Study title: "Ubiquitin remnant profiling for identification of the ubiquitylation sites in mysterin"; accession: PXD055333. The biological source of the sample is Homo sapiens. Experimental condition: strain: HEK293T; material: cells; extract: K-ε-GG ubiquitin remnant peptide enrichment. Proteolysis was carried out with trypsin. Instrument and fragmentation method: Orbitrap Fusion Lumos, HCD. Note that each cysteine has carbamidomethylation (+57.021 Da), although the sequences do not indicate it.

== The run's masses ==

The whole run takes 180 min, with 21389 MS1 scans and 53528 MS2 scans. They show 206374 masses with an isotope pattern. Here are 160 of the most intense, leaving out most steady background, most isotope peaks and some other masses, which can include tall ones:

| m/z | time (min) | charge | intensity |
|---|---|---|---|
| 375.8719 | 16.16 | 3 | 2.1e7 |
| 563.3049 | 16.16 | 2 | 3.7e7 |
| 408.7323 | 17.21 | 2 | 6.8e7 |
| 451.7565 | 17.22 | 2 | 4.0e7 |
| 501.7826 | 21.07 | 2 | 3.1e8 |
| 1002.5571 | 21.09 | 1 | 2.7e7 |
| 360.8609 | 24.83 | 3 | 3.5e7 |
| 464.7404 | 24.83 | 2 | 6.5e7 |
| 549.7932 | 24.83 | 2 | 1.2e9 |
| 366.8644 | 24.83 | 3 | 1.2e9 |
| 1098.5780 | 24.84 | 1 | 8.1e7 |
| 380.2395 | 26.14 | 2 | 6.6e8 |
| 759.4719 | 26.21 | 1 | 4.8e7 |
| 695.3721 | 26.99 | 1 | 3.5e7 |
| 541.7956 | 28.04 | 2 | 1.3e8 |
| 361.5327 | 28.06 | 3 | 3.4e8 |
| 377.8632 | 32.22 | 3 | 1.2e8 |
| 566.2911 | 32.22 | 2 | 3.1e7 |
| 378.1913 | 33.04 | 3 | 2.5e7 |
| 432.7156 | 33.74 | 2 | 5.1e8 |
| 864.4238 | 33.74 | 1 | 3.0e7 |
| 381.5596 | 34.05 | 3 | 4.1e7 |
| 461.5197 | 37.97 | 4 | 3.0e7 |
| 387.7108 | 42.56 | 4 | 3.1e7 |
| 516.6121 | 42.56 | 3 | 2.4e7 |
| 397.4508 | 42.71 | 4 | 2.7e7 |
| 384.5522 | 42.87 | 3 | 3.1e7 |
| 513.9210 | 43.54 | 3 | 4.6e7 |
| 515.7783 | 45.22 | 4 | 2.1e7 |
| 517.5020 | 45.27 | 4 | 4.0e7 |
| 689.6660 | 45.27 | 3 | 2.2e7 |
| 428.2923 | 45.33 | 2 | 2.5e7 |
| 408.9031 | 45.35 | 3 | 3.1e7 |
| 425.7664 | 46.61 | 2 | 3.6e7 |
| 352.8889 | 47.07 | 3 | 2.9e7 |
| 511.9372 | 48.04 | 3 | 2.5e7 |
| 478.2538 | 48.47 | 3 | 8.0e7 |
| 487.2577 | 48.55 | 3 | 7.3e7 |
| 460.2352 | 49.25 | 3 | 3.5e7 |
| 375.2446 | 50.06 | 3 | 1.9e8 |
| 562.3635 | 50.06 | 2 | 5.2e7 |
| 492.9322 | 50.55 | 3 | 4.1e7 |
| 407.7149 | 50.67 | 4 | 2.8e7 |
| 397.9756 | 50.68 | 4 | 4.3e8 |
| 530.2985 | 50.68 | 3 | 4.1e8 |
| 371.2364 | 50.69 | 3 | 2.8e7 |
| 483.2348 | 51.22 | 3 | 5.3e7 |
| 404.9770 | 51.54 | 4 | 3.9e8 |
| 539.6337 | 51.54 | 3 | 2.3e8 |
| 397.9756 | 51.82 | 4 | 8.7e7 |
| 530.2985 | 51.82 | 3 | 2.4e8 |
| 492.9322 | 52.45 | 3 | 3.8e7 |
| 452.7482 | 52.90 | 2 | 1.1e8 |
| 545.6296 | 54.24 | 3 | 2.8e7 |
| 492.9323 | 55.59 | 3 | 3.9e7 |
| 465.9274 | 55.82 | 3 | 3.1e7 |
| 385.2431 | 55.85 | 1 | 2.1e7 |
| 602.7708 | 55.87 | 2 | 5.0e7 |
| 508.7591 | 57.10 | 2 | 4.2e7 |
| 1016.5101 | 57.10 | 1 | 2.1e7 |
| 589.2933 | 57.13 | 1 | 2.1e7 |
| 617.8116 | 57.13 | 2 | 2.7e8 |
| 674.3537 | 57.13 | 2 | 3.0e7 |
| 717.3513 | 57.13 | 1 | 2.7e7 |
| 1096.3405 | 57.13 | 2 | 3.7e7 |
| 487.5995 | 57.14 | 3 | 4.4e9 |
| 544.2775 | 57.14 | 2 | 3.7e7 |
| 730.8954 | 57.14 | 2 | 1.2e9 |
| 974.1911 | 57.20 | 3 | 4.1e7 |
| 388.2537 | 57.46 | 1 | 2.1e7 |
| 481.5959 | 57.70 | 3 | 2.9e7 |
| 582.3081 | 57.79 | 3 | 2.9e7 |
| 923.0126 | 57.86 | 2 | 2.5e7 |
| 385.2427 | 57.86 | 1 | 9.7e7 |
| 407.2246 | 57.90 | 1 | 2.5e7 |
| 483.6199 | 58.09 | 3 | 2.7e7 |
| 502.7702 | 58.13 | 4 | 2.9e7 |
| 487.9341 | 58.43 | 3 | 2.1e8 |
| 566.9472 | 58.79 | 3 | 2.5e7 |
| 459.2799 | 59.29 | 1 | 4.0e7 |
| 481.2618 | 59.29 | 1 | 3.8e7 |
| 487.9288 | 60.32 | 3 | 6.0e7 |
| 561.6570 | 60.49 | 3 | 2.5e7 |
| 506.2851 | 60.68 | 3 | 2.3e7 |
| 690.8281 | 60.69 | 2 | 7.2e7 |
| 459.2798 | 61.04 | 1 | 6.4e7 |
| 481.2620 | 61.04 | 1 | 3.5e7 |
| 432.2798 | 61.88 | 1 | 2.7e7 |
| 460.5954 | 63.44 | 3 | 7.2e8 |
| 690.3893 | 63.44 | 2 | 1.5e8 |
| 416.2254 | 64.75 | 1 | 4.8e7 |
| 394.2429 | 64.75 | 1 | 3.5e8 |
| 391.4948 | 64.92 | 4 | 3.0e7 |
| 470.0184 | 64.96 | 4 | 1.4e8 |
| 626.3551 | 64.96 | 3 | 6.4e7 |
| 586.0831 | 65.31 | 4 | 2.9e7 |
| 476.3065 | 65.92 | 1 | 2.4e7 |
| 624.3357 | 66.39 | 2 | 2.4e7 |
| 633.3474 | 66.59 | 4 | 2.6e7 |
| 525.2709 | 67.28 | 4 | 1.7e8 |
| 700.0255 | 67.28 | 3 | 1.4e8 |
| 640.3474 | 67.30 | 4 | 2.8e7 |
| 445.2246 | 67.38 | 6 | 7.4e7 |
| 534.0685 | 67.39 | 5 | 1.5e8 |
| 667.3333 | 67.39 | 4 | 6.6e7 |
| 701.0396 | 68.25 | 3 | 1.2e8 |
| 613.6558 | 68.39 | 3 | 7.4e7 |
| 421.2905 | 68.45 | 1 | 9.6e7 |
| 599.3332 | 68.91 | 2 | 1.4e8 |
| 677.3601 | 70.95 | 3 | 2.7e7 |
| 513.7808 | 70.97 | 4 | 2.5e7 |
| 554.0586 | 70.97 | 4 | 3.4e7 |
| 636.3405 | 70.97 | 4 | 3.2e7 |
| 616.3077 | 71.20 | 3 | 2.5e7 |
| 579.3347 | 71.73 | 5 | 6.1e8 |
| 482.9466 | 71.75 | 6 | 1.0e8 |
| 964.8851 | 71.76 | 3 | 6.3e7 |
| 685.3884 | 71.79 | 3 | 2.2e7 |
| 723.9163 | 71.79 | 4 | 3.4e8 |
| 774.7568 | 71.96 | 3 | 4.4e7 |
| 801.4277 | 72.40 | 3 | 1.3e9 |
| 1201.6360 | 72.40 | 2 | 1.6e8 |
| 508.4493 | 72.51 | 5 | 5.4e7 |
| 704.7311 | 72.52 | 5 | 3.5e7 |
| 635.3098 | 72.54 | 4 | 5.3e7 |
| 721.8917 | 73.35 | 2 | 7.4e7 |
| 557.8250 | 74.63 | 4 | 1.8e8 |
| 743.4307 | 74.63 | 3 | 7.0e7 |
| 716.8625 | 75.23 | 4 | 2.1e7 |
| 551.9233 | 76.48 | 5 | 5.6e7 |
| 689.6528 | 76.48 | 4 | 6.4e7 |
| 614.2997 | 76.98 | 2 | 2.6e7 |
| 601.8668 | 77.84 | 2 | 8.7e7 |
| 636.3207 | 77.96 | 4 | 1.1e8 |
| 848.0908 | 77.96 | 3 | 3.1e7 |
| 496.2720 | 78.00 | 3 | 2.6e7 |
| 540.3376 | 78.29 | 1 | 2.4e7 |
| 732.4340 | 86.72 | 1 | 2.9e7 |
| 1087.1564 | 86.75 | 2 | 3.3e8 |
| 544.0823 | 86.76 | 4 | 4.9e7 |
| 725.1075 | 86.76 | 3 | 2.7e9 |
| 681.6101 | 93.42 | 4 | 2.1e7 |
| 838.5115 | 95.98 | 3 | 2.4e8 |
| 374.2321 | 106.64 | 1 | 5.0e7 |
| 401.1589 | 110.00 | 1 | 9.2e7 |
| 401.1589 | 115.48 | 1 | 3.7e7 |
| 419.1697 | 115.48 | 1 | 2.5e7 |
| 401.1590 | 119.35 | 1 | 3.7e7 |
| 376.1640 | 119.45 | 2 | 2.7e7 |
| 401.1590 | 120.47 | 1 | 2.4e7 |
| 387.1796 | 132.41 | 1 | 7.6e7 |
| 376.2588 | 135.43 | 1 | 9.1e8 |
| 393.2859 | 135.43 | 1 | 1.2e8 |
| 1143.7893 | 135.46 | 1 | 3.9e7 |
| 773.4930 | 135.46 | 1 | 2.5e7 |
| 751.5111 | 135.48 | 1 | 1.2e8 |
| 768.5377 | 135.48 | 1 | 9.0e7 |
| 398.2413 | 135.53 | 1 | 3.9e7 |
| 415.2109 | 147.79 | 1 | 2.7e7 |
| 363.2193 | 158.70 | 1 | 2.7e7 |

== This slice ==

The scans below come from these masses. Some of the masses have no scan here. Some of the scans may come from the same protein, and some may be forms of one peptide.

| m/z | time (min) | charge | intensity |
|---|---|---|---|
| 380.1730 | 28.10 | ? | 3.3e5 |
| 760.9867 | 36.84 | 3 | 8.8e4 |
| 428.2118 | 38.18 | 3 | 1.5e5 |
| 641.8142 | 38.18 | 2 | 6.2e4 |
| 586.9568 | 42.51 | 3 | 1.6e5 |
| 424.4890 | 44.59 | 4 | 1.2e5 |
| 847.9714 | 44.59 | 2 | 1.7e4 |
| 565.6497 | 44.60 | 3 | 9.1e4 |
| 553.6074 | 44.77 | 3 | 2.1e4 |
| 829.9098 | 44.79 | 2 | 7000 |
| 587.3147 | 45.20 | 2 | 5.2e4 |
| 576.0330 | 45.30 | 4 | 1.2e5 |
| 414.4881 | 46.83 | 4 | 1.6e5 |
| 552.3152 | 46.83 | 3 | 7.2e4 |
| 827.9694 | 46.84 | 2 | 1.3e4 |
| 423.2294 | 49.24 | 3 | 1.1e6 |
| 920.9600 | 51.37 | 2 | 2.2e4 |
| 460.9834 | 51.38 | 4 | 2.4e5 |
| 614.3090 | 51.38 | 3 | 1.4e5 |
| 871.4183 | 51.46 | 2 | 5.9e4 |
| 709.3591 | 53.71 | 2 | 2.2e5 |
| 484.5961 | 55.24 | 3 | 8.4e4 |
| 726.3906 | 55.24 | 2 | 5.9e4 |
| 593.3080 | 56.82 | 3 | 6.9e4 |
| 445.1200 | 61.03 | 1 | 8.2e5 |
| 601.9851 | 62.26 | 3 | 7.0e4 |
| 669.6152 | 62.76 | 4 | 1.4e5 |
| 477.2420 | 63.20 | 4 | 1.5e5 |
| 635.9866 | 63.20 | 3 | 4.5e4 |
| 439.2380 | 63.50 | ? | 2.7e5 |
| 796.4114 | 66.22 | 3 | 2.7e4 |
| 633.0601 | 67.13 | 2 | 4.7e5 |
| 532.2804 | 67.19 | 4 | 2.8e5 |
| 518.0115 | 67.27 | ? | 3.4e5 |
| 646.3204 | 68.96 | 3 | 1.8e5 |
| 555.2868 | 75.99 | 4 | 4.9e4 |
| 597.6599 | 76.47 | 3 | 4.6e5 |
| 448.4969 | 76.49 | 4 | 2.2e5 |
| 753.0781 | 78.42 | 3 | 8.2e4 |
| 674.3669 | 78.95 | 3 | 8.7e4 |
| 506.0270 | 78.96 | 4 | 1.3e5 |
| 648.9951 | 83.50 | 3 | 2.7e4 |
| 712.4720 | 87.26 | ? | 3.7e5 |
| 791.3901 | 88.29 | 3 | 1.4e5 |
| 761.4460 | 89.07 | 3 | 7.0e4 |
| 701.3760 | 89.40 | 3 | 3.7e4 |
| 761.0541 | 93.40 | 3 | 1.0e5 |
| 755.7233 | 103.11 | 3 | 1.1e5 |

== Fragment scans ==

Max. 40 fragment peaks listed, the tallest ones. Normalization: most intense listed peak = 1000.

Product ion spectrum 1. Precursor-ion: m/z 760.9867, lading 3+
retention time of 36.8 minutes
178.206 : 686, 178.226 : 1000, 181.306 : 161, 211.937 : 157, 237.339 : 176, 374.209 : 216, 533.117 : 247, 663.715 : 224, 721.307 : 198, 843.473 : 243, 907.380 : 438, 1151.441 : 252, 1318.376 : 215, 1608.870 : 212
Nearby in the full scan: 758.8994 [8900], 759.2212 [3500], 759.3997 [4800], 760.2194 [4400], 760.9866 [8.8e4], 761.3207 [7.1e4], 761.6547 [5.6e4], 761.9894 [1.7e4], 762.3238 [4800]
Peak identities: 721.307 is y7, 907.380 is y9, 1151.441 is y11
Putative peptide: K[+114.0429]GDVEGSQSQDEGEGSGESER
Match probability: 0.60

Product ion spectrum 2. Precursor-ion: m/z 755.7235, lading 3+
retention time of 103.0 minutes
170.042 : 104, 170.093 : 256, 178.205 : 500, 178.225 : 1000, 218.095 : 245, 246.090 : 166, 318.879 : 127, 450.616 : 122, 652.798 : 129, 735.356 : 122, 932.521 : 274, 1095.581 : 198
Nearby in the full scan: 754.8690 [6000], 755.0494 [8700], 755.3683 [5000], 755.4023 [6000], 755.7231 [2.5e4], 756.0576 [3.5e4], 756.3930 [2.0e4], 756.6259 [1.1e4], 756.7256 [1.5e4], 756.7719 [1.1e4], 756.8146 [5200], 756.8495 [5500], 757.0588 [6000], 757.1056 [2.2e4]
Peak identities: 218.095 is a2, 246.090 is b2, 932.521 is y7, 1095.581 is y8
Putative peptide: NMAEQIIQEIYSQIQSK[+114.0429]K
Match probability: 0.55

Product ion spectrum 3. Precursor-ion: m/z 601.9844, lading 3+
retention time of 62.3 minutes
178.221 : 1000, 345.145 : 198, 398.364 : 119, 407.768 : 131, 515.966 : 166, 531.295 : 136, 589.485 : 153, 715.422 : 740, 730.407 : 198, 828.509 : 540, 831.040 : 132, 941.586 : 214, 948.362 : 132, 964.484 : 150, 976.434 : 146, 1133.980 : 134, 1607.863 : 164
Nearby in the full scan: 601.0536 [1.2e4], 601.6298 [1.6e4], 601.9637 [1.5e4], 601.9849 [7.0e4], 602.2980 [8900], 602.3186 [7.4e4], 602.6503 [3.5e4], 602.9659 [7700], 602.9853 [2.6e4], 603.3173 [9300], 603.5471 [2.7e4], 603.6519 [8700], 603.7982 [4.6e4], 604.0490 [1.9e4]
Peak identities: 345.145 is b4, 531.295 is y3, 715.422 is y5, 730.407 is y12++, 828.509 is y6, 941.586 is y7, 976.434 is b10
Putative peptide: AGDTLSGTCLLIANK[+114.0429]R
Match probability: 0.90

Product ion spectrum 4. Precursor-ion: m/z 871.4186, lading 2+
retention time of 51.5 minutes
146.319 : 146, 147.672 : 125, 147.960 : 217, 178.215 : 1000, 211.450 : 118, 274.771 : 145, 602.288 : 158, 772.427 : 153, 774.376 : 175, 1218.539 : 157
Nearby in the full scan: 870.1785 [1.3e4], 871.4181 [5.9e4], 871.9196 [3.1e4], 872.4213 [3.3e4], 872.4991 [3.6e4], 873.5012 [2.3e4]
Peak identities: 602.288 is y5, 774.376 is y7, 1218.539 is y11
Putative peptide: [-17.0265]-QGK[+114.0429]INQMATAPDSQR
Match probability: 0.60

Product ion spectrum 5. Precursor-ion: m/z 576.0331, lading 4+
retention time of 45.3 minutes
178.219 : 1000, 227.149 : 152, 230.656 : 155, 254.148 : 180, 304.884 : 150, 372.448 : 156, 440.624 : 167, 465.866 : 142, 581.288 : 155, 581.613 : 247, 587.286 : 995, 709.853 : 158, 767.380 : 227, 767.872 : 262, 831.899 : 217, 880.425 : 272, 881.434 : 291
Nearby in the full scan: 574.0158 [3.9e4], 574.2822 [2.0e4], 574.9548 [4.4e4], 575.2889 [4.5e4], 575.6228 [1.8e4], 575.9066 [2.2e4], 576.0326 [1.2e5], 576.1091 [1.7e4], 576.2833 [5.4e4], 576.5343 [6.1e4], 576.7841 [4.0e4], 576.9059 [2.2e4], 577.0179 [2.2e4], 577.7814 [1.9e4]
Peak identities: 587.286 is y13+++, 767.380 is y11++, 831.899 is y12++, 880.425 is y13++
Putative peptide: EGLELPEDEEEKKK[+114.0429]QEEK
Match probability: 0.20
Close rivals: EGLELPEDEEEKK[+114.0429]KQEEK [0.20]; EGLELPEDEEEK[+114.0429]KKQEEK [0.15]
The site of the modification is ambiguous.

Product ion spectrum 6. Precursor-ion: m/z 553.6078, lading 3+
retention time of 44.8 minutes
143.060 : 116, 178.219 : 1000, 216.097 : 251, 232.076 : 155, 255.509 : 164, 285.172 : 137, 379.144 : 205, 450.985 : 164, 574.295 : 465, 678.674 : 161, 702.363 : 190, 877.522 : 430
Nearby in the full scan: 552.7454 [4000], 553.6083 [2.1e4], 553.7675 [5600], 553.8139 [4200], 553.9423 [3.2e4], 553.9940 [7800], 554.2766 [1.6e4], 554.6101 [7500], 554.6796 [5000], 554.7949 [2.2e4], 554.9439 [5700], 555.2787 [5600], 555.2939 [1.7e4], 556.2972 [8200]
Peak identities: 216.097 is b2, 574.295 is y5, 702.363 is y6
Putative peptide: TNEK[+114.0429]EQLQGLNDR
Match probability: 0.90

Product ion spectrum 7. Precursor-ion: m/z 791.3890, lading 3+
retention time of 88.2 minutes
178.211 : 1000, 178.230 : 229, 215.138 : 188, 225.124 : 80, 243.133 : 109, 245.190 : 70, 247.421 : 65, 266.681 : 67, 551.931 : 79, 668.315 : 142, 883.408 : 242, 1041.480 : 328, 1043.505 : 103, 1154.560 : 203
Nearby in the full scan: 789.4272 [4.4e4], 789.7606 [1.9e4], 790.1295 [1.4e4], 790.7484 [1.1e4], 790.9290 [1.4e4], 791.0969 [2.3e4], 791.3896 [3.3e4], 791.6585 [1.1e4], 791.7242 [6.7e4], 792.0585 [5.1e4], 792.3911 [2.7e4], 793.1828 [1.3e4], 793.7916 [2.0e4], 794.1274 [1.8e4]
Peak identities: 215.138 is a2, 225.124 is b2-H2O, 243.133 is b2, 668.315 is y5, 883.408 is y7, 1041.480 is y9, 1154.560 is y10
Putative peptide: EILQEFESK[+114.0429]LSASQSCVFR
Match probability: 0.90

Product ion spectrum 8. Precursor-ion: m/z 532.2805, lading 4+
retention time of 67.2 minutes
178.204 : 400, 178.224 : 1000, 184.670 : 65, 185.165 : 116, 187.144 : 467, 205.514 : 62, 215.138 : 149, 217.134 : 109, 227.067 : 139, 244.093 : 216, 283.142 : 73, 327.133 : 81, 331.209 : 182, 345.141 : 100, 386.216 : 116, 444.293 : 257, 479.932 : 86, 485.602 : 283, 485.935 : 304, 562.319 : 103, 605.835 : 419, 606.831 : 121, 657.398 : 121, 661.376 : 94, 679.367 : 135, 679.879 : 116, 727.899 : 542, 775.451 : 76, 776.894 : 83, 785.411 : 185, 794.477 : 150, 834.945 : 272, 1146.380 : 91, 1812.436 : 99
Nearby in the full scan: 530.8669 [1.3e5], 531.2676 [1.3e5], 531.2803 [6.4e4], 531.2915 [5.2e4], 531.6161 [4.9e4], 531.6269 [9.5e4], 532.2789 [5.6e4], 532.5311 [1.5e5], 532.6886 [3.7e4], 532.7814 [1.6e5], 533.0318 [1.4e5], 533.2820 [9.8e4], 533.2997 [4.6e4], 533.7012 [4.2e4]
Peak identities: 187.144 is int(TI-CO), 215.138 is int(TI), 227.067 is b2-NH3, 244.093 is b2, 327.133 is b3-H2O, 331.209 is y3, 345.141 is b3, 444.293 is y4, 485.602 is y12+++, 485.935 is y12+++ isotope, 562.319 is y9++, 605.835 is y10++, 657.398 is y6, 679.367 is y11++, 727.899 is y12++, 776.894 is y13-NH3++, 785.411 is y13++, 834.945 is y14++
Putative peptide: DQTIVDPFSSK[+114.0429]HNVIVGR
Match probability: 0.99

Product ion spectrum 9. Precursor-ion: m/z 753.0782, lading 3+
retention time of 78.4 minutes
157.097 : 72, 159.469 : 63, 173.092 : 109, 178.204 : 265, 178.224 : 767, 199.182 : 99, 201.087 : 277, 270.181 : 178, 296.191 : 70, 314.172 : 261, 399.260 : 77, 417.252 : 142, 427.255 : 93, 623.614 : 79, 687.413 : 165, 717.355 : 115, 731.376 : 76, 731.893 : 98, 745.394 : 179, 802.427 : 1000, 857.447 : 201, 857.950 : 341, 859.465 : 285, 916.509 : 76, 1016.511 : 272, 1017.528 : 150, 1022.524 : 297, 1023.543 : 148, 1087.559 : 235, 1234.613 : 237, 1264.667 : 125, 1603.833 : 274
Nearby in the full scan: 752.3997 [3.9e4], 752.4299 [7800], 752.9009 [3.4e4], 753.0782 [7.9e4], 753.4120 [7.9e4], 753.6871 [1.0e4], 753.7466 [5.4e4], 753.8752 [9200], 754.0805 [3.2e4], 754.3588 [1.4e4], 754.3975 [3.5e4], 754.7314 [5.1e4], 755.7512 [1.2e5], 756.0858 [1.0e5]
Peak identities: 173.092 is a2, 201.087 is b2, 314.172 is b3, 399.260 is a4, 427.255 is b4, 687.413 is y6, 745.394 is y12-NH3++, 802.427 is y7, 857.447 is y14-H2O++, 857.950 is y14-NH3++, 859.465 is y8, 1022.524 is y9, 1264.667 is y10, 1603.833 is y13
Putative peptide: AELIVQPELK[+114.0429]YGDGIQLTR
Match probability: 0.99

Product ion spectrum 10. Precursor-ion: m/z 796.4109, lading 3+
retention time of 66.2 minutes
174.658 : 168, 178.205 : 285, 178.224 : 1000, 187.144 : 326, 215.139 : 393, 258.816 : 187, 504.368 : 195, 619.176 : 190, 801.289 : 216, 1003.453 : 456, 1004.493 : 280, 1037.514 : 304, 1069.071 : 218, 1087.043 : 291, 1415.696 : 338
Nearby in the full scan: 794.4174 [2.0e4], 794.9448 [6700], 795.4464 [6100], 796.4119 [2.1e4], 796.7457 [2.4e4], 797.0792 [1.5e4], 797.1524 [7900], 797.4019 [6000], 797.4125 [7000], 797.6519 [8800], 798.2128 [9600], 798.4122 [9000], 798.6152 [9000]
Peak identities: 187.144 is a2, 215.139 is b2, 1003.453 is y8, 1037.514 is y17++, 1087.043 is y18++, 1415.696 is y12
Putative peptide: TLVSVTK[+114.0429]EGLELPEDEEEKK
Match probability: 0.60

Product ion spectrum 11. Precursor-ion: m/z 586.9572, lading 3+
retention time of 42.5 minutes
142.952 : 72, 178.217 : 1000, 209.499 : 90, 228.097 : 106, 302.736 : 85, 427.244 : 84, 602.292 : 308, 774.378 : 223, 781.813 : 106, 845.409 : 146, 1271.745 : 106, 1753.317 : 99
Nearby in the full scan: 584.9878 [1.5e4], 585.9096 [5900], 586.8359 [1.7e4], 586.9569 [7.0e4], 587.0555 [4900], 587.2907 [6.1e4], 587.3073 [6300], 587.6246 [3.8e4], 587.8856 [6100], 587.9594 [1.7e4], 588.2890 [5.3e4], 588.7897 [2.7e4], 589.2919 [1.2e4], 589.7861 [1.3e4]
Peak identities: 602.292 is y5, 774.378 is y7, 845.409 is y8
Putative peptide: QGK[+114.0429]INQMATAPDSQR
Match probability: 0.60

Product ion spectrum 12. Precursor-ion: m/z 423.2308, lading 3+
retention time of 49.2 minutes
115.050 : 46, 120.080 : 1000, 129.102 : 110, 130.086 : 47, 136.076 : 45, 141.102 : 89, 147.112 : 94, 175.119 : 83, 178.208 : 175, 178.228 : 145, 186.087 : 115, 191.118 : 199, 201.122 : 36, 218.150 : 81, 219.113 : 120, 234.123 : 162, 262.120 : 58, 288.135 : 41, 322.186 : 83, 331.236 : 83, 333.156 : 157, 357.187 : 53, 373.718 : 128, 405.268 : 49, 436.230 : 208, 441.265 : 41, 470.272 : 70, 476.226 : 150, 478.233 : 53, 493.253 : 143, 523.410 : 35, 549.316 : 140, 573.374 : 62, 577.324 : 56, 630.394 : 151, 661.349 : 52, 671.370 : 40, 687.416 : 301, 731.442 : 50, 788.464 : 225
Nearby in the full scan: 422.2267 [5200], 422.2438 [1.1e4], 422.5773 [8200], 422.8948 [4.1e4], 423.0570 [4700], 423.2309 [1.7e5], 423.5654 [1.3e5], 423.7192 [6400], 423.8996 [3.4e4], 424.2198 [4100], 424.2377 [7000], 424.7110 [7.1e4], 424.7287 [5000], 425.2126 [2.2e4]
Peak identities: 115.050 is int(GG), 120.080 is Imm-F, 129.102 is y1-H2O, 130.086 is y1-NH3, 147.112 is y1, 186.087 is int(AN), 191.118 is a2, 201.122 is y2-NH3, 218.150 is y2, 219.113 is b2, 234.123 is int(NF-CO), 262.120 is int(NF), 331.236 is y3, 333.156 is b3, 357.187 is int(GGK[+114.0429]), 470.272 is int(GGK[+114.0429]I), 573.374 is y4, 630.394 is y5, 687.416 is y6, 788.464 is y7
Putative peptide: FANFTGGK[+114.0429]IAK
Match probability: 0.99

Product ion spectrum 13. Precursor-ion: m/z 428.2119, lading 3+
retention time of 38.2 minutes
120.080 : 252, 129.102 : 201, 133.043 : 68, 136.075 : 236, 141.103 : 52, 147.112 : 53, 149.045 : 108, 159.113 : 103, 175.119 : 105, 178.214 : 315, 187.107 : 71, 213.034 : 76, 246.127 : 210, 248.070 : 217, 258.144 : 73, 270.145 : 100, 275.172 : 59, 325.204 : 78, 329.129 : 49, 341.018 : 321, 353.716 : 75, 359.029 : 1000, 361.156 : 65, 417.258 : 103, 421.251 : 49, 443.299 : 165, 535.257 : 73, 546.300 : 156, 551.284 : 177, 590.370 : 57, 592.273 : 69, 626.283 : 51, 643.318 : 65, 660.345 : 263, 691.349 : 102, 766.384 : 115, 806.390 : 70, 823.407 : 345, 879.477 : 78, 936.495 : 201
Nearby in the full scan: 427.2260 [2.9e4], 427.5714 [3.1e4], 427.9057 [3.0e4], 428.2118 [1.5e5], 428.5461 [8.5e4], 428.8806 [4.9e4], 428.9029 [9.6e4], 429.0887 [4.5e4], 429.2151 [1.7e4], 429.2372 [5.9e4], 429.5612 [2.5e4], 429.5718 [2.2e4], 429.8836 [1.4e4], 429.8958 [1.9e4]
Peak identities: 133.043 is Imm-C(cam), 136.075 is Imm-Y, 159.113 is a2, 175.119 is y1, 187.107 is b2, 329.129 is b3-H2O, 361.156 is int(SCL), 417.258 is y2, 546.300 is y3, 592.273 is y8++, 643.318 is y4-NH3, 660.345 is y4, 806.390 is y5-NH3, 823.407 is y5, 936.495 is y6
Putative peptide: VSCLYNEK[+114.0429]R
Match probability: 0.99

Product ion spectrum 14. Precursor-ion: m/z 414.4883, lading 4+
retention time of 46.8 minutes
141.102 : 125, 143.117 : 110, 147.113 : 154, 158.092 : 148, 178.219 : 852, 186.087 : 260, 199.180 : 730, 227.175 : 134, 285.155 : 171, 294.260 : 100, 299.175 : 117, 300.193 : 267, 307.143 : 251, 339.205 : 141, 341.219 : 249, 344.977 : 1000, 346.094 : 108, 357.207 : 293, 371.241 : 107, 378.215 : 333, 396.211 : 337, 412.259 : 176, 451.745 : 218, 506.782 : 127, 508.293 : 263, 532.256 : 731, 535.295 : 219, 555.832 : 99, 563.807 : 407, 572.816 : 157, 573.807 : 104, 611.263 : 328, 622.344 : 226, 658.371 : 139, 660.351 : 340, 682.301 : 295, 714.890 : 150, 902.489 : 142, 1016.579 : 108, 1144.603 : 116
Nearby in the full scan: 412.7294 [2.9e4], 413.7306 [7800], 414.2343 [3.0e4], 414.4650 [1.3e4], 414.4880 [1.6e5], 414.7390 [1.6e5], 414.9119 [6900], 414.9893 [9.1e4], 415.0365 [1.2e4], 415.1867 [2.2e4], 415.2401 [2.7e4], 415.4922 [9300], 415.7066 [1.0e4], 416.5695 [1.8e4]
Peak identities: 147.113 is y1, 158.092 is int(NA-CO), 186.087 is int(NA), 199.180 is a2, 227.175 is b2, 285.155 is int(NAV), 299.175 is int(INA), 307.143 is y2, 341.219 is b3, 371.241 is int(K[+114.0429]K), 412.259 is b4, 451.745 is y6++, 508.293 is y7++, 532.256 is y4, 563.807 is y8-H2O++, 572.816 is y8++, 622.344 is y9++, 660.351 is y5, 714.890 is y11++, 902.489 is y6, 1144.603 is y8
Putative peptide: LINAVELK[+114.0429]KPQCK
Match probability: 0.95

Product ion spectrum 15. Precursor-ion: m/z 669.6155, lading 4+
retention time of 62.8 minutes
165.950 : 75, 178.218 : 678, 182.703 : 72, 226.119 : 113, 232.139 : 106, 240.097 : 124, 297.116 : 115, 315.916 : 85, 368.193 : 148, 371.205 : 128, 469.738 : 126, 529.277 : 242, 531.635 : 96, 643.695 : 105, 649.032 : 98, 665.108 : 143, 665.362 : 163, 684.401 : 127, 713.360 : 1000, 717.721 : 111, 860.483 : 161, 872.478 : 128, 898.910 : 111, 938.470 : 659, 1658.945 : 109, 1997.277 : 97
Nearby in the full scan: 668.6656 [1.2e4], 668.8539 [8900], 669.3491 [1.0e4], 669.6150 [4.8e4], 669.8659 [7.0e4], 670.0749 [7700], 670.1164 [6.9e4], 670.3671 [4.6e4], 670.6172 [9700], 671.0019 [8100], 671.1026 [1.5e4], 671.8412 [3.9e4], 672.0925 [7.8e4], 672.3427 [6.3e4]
Peak identities: 226.119 is int(QP), 232.139 is y2, 240.097 is b2-NH3, 297.116 is b3-NH3, 371.205 is int(QK[+114.0429]), 469.738 is y9++, 529.277 is y5, 665.108 is parent-H2O++++, 665.362 is parent-NH3++++, 684.401 is b12++, 713.360 is y7, 860.483 is b14-H2O++, 938.470 is y9
Putative peptide: QQGVLALRPYLQK[+114.0429]QPQPSPAEGR
Match probability: 0.60

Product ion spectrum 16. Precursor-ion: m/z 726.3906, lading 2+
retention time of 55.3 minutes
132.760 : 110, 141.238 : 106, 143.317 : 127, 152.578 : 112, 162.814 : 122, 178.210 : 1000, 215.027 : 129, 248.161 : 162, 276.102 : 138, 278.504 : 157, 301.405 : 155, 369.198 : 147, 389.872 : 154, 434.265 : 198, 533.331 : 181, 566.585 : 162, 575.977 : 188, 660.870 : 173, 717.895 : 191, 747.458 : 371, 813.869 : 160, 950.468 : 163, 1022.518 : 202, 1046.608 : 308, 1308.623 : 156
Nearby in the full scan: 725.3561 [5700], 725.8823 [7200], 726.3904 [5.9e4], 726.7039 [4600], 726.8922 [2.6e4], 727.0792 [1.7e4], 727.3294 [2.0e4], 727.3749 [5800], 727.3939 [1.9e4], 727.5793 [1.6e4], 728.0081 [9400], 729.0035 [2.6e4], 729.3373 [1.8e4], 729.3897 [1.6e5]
Peak identities: 248.161 is y2, 434.265 is y4, 533.331 is y5, 747.458 is y7, 1046.608 is y9
Putative peptide: EFEGK[+114.0429]TLVSVTK
Match probability: 0.90

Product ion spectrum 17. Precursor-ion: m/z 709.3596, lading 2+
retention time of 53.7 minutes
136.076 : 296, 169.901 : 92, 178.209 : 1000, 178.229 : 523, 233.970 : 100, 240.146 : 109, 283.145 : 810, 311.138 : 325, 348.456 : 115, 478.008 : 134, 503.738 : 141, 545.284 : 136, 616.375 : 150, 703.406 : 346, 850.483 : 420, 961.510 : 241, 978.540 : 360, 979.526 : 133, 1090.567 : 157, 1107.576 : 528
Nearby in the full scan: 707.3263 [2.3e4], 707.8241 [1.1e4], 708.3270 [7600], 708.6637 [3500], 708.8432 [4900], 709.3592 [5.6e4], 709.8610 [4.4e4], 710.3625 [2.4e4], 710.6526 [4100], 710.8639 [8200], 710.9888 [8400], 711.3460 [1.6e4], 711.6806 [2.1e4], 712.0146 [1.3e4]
Peak identities: 136.076 is Imm-Y, 283.145 is a2, 311.138 is b2, 545.284 is y8-H2O++, 616.375 is y4, 703.406 is y5, 850.483 is y6, 961.510 is y7-NH3, 978.540 is y7, 1090.567 is y8-NH3, 1107.576 is y8
Putative peptide: FYEQFSK[+114.0429]NIK
Match probability: 0.80
Close rivals: FYEQFSKNIK[+114.0429] [0.20]
The site of the modification is ambiguous.

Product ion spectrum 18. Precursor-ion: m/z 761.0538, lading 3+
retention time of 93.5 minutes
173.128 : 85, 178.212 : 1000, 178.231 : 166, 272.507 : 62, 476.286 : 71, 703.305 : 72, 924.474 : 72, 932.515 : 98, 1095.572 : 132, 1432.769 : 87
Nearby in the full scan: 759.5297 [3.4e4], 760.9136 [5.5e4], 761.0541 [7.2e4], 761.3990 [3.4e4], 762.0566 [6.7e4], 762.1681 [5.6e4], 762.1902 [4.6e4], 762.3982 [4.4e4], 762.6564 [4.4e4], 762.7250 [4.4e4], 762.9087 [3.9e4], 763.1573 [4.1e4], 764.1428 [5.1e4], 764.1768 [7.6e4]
Peak identities: 476.286 is y3, 703.305 is b6, 932.515 is y7, 1095.572 is y8
Putative peptide: NM[+15.9949]AEQIIQEIYSQIQSK[+114.0429]K
Match probability: 0.60

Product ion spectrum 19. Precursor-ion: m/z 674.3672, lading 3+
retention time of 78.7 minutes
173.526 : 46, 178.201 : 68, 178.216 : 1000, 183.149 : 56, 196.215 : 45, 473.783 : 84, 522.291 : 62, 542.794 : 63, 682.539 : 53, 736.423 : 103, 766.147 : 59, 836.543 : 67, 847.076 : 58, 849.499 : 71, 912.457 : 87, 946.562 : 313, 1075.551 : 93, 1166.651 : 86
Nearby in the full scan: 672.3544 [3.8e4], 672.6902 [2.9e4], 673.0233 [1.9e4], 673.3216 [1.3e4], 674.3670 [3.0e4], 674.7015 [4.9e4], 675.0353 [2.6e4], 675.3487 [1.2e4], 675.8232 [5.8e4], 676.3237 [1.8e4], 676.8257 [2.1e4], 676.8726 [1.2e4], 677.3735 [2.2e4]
Peak identities: 473.783 is y8++, 522.291 is y4, 736.423 is y6, 849.499 is y7, 912.457 is b7, 946.562 is y8, 1075.551 is b8, 1166.651 is y10
Putative peptide: K[+114.0429]HSQFIGYPITLFVEK
Match probability: 0.90

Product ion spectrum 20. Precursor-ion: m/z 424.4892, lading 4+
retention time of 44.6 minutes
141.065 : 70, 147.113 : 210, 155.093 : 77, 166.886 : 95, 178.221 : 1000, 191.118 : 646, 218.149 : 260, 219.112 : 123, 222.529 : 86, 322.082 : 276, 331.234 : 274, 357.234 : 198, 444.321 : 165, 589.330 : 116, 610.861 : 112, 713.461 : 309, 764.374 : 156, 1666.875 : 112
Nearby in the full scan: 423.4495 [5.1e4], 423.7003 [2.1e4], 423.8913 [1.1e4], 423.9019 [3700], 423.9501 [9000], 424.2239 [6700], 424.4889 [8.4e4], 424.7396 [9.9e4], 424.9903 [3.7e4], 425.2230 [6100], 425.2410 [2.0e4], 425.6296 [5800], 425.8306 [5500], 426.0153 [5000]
Peak identities: 147.113 is y1, 191.118 is a2, 218.149 is y2, 219.112 is b2, 331.234 is y3, 357.234 is y7++, 444.321 is y4, 610.861 is y10++, 713.461 is y7
Putative peptide: AFGQAK[+114.0429]HQPTAIIAK
Match probability: 0.99

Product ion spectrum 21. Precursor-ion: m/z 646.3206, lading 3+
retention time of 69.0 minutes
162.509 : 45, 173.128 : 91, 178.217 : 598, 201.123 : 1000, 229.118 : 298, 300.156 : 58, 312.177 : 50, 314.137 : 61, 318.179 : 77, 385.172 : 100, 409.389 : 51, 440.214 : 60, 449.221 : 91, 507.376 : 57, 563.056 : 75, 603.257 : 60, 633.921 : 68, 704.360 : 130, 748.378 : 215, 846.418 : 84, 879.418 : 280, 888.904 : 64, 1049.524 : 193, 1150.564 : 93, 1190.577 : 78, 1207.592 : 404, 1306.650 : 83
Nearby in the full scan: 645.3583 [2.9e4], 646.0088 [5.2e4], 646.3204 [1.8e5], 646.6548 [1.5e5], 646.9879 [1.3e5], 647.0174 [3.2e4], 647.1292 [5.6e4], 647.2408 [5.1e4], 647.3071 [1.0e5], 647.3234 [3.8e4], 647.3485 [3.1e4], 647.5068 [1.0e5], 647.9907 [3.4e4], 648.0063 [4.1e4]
Peak identities: 201.123 is a2, 229.118 is b2, 300.156 is b3, 318.179 is y3, 440.214 is y7++, 449.221 is y4, 704.360 is y13++, 748.378 is y6, 846.418 is y16-NH3++, 879.418 is y7, 1049.524 is y9, 1150.564 is y10, 1190.577 is y11-NH3, 1207.592 is y11, 1306.650 is y12
Putative peptide: DIATETVGTGIMGK[+114.0429]MGNK
Match probability: 0.99

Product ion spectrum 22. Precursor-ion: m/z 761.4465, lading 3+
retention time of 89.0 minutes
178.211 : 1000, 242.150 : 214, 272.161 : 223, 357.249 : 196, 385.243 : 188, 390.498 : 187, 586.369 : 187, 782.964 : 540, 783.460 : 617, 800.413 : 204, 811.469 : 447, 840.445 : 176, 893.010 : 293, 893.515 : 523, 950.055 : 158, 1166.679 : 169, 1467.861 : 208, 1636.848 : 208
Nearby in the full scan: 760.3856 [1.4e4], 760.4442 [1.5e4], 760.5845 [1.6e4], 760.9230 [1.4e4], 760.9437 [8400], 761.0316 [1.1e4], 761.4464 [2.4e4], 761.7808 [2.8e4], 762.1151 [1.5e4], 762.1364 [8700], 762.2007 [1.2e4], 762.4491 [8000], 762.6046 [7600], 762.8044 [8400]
Peak identities: 242.150 is int(LAG), 272.161 is b3, 357.249 is a4, 385.243 is b4, 586.369 is y6, 782.964 is y15++, 783.460 is y15++ isotope, 811.469 is y16++, 893.010 is y17++, 893.515 is y17++ isotope, 1467.861 is y14
Putative peptide: TGILLYGPPGTGK[+114.0429]TLLAGVIAR
Match probability: 0.90

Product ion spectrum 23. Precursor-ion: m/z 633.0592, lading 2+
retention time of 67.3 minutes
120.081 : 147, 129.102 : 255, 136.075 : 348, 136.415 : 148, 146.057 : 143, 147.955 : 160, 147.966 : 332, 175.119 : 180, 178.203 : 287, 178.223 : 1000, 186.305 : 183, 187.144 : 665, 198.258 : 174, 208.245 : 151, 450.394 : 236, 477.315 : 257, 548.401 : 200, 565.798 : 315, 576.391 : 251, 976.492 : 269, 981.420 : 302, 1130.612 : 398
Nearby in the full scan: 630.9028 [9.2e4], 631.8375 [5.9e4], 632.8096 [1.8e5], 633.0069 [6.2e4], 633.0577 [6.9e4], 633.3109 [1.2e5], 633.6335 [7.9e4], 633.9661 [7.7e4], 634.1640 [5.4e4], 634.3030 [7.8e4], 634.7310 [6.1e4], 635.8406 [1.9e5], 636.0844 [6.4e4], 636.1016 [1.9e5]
Peak identities: no assignments
Putative peptide: not identified

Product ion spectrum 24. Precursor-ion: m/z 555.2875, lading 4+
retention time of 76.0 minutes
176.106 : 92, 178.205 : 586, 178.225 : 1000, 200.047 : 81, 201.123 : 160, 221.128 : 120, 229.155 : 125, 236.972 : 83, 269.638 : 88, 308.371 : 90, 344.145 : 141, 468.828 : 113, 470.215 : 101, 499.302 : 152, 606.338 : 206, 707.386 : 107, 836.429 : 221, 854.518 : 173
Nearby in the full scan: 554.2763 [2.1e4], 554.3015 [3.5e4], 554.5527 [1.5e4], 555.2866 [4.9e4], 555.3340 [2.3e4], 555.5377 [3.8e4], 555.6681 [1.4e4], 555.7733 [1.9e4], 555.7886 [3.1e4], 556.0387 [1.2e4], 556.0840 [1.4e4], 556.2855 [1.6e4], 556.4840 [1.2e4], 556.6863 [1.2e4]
Peak identities: 221.128 is a2, 606.338 is y6, 707.386 is y7, 836.429 is y8
Putative peptide: FTDLDLQHVAK[+114.0429]ETGGFVAR
Match probability: 0.60

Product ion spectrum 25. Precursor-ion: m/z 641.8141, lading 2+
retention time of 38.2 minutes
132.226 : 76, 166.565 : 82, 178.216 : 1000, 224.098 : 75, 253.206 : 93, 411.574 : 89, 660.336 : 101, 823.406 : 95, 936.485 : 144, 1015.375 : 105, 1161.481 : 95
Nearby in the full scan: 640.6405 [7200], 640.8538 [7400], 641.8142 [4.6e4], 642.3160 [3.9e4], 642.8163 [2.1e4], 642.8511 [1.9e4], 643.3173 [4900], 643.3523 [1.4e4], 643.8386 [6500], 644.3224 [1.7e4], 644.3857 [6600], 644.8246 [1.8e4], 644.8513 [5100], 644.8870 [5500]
Same neutral mass as scan 13, in a different charge state and at about the same time. Shared peaks include scan 13's y4, y5 and y6.
Peak identities: 660.336 is y4, 823.406 is y5, 936.485 is y6
Putative peptide: VSCLYNEK[+114.0429]R
Match probability: 0.90

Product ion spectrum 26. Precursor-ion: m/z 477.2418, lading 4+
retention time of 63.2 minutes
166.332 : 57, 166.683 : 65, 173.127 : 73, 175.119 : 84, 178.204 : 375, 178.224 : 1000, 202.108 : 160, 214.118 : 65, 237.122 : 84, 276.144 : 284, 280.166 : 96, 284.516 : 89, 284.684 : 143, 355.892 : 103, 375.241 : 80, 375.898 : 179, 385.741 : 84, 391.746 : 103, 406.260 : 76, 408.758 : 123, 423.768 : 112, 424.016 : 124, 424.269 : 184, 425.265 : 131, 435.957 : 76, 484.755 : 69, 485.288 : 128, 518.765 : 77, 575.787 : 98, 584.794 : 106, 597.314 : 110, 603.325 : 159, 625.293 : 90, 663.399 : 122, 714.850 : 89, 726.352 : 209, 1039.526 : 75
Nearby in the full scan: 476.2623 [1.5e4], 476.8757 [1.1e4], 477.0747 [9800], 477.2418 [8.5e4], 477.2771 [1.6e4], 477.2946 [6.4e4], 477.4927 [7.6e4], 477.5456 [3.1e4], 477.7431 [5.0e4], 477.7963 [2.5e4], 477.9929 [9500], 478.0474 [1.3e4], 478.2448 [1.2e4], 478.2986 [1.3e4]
Peak identities: 175.119 is y1, 237.122 is a2, 425.265 is y3, 484.755 is y7++, 575.787 is y9-H2O++, 584.794 is y9++, 597.314 is y5, 625.293 is b5, 726.352 is y6, 1039.526 is y8
Putative peptide: YTVNFLEAK[+114.0429]EGDLHR
Match probability: 0.99

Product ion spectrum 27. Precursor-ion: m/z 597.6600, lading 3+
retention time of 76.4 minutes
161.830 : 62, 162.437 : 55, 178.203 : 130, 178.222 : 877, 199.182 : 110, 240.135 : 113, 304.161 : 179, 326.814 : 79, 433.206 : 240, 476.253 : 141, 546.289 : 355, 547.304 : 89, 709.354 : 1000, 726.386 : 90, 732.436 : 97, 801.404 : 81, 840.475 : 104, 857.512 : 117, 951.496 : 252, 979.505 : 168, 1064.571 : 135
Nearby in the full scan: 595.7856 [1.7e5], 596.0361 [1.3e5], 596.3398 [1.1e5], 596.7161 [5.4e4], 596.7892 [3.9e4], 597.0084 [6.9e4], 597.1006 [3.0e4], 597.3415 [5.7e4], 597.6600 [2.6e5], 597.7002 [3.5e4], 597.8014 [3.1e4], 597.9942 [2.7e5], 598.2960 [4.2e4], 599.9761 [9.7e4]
Peak identities: 240.135 is b2-H2O, 304.161 is y2, 433.206 is y3, 476.253 is y6++, 546.289 is y4, 709.354 is y5, 840.475 is b7, 951.496 is y6, 1064.571 is y7
Putative peptide: EKINELLK[+114.0429]YIEER
Match probability: 0.99

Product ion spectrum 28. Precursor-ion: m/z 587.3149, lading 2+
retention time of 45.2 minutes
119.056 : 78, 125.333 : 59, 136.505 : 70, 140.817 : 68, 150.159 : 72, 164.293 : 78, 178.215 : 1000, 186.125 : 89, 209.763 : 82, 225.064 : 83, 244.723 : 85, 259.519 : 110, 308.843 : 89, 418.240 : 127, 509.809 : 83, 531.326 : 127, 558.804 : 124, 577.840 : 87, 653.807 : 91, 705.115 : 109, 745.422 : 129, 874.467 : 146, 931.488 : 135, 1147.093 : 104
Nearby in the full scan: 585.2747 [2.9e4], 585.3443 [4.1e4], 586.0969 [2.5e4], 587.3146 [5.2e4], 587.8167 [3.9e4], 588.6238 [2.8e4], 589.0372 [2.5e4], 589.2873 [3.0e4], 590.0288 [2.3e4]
Peak identities: 418.240 is y4, 531.326 is y5, 745.422 is y7, 874.467 is y8, 931.488 is y9
Putative peptide: K[+114.0429]GEDVLGSVR
Match probability: 0.99

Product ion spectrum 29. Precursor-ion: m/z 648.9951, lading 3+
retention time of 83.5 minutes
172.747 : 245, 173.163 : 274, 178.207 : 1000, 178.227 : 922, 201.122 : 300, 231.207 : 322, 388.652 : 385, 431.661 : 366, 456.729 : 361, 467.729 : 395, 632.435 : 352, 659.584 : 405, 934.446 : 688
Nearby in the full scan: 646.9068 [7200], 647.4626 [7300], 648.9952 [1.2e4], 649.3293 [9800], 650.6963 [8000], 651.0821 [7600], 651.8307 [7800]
Peak identities: 201.122 is a2, 456.729 is b7++, 467.729 is y8++, 934.446 is y8
Putative peptide: DLK[+114.0429]WGTPVPLEGFEDK
Match probability: 0.60

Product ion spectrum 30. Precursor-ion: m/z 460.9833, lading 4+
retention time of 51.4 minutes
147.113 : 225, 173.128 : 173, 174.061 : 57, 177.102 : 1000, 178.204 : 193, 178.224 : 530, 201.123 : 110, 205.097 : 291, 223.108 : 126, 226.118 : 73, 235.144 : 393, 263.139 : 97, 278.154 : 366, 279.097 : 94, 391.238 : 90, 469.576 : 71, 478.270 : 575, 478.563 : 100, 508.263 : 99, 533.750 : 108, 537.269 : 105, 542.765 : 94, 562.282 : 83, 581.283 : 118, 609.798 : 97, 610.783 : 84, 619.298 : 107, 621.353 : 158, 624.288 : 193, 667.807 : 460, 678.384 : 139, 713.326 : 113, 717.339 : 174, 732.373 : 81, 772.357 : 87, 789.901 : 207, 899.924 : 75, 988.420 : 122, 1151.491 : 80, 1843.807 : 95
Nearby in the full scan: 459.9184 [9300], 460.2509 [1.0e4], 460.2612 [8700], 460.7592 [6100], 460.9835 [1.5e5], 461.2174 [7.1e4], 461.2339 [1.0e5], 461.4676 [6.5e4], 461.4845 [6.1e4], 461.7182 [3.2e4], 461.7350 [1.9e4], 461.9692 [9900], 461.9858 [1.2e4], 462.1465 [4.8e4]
Peak identities: 147.113 is y1, 235.144 is a2, 263.139 is b2, 278.154 is y2, 391.238 is y3, 478.270 is y4, 581.283 is y13+++, 678.384 is y6, 717.339 is b11-NH3++, 732.373 is y11++, 789.901 is y12++
Putative peptide: VYDERK[+114.0429]EESISLMK
Match probability: 0.99

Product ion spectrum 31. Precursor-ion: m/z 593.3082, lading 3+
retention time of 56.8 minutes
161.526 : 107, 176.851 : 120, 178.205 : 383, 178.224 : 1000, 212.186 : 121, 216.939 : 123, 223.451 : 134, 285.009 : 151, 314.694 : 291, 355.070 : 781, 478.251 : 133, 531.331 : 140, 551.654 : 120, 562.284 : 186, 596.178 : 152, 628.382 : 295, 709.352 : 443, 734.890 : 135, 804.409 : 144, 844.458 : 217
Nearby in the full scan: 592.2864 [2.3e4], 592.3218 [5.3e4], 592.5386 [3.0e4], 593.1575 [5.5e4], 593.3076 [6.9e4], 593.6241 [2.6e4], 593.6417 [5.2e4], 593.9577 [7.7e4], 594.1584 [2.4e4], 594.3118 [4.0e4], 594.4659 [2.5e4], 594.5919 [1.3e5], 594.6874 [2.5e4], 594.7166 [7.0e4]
Peak identities: 314.694 is y6++, 531.331 is y5, 628.382 is y6, 844.458 is y8
Putative peptide: EFK[+114.0429]SQSIDTPGVISR
Match probability: 0.60

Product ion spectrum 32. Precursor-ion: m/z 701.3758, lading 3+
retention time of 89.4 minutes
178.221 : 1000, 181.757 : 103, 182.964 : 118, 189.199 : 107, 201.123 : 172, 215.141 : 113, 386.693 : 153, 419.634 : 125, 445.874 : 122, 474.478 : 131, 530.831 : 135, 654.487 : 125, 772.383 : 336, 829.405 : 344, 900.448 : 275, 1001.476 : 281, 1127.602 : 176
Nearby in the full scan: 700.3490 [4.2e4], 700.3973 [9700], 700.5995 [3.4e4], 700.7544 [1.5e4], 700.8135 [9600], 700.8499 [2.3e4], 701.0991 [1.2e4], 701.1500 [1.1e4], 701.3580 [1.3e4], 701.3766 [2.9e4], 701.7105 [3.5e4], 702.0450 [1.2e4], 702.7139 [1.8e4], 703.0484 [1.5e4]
Peak identities: 201.123 is a2, 386.693 is y6++, 772.383 is y6, 829.405 is y7, 900.448 is y8, 1001.476 is y9
Putative peptide: DLLK[+114.0429]GSLLFTAGPLEEER
Match probability: 0.60

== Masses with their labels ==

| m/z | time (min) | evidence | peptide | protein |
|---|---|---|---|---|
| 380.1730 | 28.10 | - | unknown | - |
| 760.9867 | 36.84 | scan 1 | K[+114.0429]GDVEGSQSQDEGEGSGESER (uncertain) | SMC3, if the peptide is right |
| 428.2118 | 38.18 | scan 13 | VSCLYNEK[+114.0429]R | RADX |
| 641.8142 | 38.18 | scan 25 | VSCLYNEK[+114.0429]R | RADX |
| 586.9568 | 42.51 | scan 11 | QGK[+114.0429]INQMATAPDSQR (uncertain) | SMC3, if the peptide is right |
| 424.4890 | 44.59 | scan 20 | AFGQAK[+114.0429]HQPTAIIAK | TKT |
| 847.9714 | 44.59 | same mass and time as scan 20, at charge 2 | AFGQAK[+114.0429]HQPTAIIAK | TKT |
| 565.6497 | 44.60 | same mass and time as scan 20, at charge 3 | AFGQAK[+114.0429]HQPTAIIAK | TKT |
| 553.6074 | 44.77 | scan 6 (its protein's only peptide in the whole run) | TNEK[+114.0429]EQLQGLNDR | INA (rests on one peptide) |
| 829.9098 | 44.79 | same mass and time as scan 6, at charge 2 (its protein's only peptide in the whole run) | TNEK[+114.0429]EQLQGLNDR | INA (rests on one peptide) |
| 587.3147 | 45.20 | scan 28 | K[+114.0429]GEDVLGSVR | MARS1 |
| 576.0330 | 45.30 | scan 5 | EGLELPEDEEEKKK[+114.0429]QEEK (only a guess) | HSP90AA1 (or a close relative), if the peptide is right |
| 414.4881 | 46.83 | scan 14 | LINAVELK[+114.0429]KPQCK | MARS1 |
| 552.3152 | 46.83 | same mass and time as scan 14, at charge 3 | LINAVELK[+114.0429]KPQCK | MARS1 |
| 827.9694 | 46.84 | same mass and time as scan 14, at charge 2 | LINAVELK[+114.0429]KPQCK | MARS1 |
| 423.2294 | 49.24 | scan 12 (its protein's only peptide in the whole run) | FANFTGGK[+114.0429]IAK | USP42 (rests on one peptide) |
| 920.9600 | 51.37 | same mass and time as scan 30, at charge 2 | VYDERK[+114.0429]EESISLMK | SMC3 |
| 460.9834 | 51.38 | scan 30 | VYDERK[+114.0429]EESISLMK | SMC3 |
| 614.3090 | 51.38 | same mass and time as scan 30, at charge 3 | VYDERK[+114.0429]EESISLMK | SMC3 |
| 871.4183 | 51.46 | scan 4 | [-17.0265]-QGK[+114.0429]INQMATAPDSQR (uncertain) | SMC3, if the peptide is right |
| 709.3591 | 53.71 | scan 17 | FYEQFSK[+114.0429]NIK (site uncertain) | HSP90AA1 |
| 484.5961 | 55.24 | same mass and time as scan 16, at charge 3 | EFEGK[+114.0429]TLVSVTK | HSP90AA1 (or a close relative) |
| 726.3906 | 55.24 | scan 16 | EFEGK[+114.0429]TLVSVTK | HSP90AA1 (or a close relative) |
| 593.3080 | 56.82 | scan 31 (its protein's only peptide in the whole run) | EFK[+114.0429]SQSIDTPGVISR (uncertain) | SIN3A, if the peptide is right (rests on one peptide) |
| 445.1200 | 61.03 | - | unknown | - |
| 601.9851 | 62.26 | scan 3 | AGDTLSGTCLLIANK[+114.0429]R | CARM1 |
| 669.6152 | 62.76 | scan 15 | QQGVLALRPYLQK[+114.0429]QPQPSPAEGR (uncertain) | MARS1, if the peptide is right |
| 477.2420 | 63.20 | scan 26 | YTVNFLEAK[+114.0429]EGDLHR | CARM1 |
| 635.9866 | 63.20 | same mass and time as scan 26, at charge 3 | YTVNFLEAK[+114.0429]EGDLHR | CARM1 |
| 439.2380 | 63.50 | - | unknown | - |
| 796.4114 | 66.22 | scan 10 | TLVSVTK[+114.0429]EGLELPEDEEEKK (uncertain) | HSP90AA1, if the peptide is right |
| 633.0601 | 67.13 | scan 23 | unknown | - |
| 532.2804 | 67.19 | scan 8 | DQTIVDPFSSK[+114.0429]HNVIVGR | SMC3 |
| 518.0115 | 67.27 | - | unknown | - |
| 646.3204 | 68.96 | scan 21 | DIATETVGTGIMGK[+114.0429]MGNK | OCRL |
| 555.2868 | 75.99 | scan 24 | FTDLDLQHVAK[+114.0429]ETGGFVAR (uncertain) | PEX1, if the peptide is right |
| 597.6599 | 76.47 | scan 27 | EKINELLK[+114.0429]YIEER | SMC3 |
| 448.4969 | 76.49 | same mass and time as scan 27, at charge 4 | EKINELLK[+114.0429]YIEER | SMC3 |
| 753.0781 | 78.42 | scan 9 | AELIVQPELK[+114.0429]YGDGIQLTR | DSP |
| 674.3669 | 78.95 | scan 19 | K[+114.0429]HSQFIGYPITLFVEK | HSP90AA1 (or a close relative) |
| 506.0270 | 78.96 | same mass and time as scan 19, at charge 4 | K[+114.0429]HSQFIGYPITLFVEK | HSP90AA1 (or a close relative) |
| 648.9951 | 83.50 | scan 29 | DLK[+114.0429]WGTPVPLEGFEDK (uncertain) | MARS1, if the peptide is right |
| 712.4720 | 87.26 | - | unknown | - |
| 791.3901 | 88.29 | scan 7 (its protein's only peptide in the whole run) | EILQEFESK[+114.0429]LSASQSCVFR | ERCC6 (rests on one peptide) |
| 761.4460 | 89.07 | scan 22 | TGILLYGPPGTGK[+114.0429]TLLAGVIAR | PEX1 |
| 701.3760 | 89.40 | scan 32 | DLLK[+114.0429]GSLLFTAGPLEEER (uncertain) | BLVRA, if the peptide is right |
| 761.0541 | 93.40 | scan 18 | NM[+15.9949]AEQIIQEIYSQIQSK[+114.0429]K (uncertain) | TKT, if the peptide is right |
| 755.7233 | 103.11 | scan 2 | NMAEQIIQEIYSQIQSK[+114.0429]K (uncertain) | TKT, if the peptide is right |

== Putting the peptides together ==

- Scans 3 and 26: 2 peptides of Histone-arginine methyltransferase CARM1 (CARM1, Q86X55). These scans cover residues 355-369 and 430-445 of its 608 residues.
- Scans 8, 27 and 30: 3 peptides of Structural maintenance of chromosomes protein 3 (SMC3, Q9UQE7). These scans cover residues 16-33, 167-180 and 187-199 of its 1217 residues. Scans 1, 4 and 11 may belong here too.
- Scans 14 and 28: 2 peptides of Methionine--tRNA ligase, cytoplasmic (MARS1, P56192). These scans cover residues 109-118 and 424-436 of its 900 residues. Scans 15 and 29 may belong here too.
- Scans 16, 17 and 19: 3 peptides of Heat shock protein HSP 90-alpha (HSP90AA1, P07900). These scans cover residues 209-224, 437-446 and 535-546 of its 732 residues. 2 of the peptides could also come from a close relative. Scans 5 and 10 may belong here too.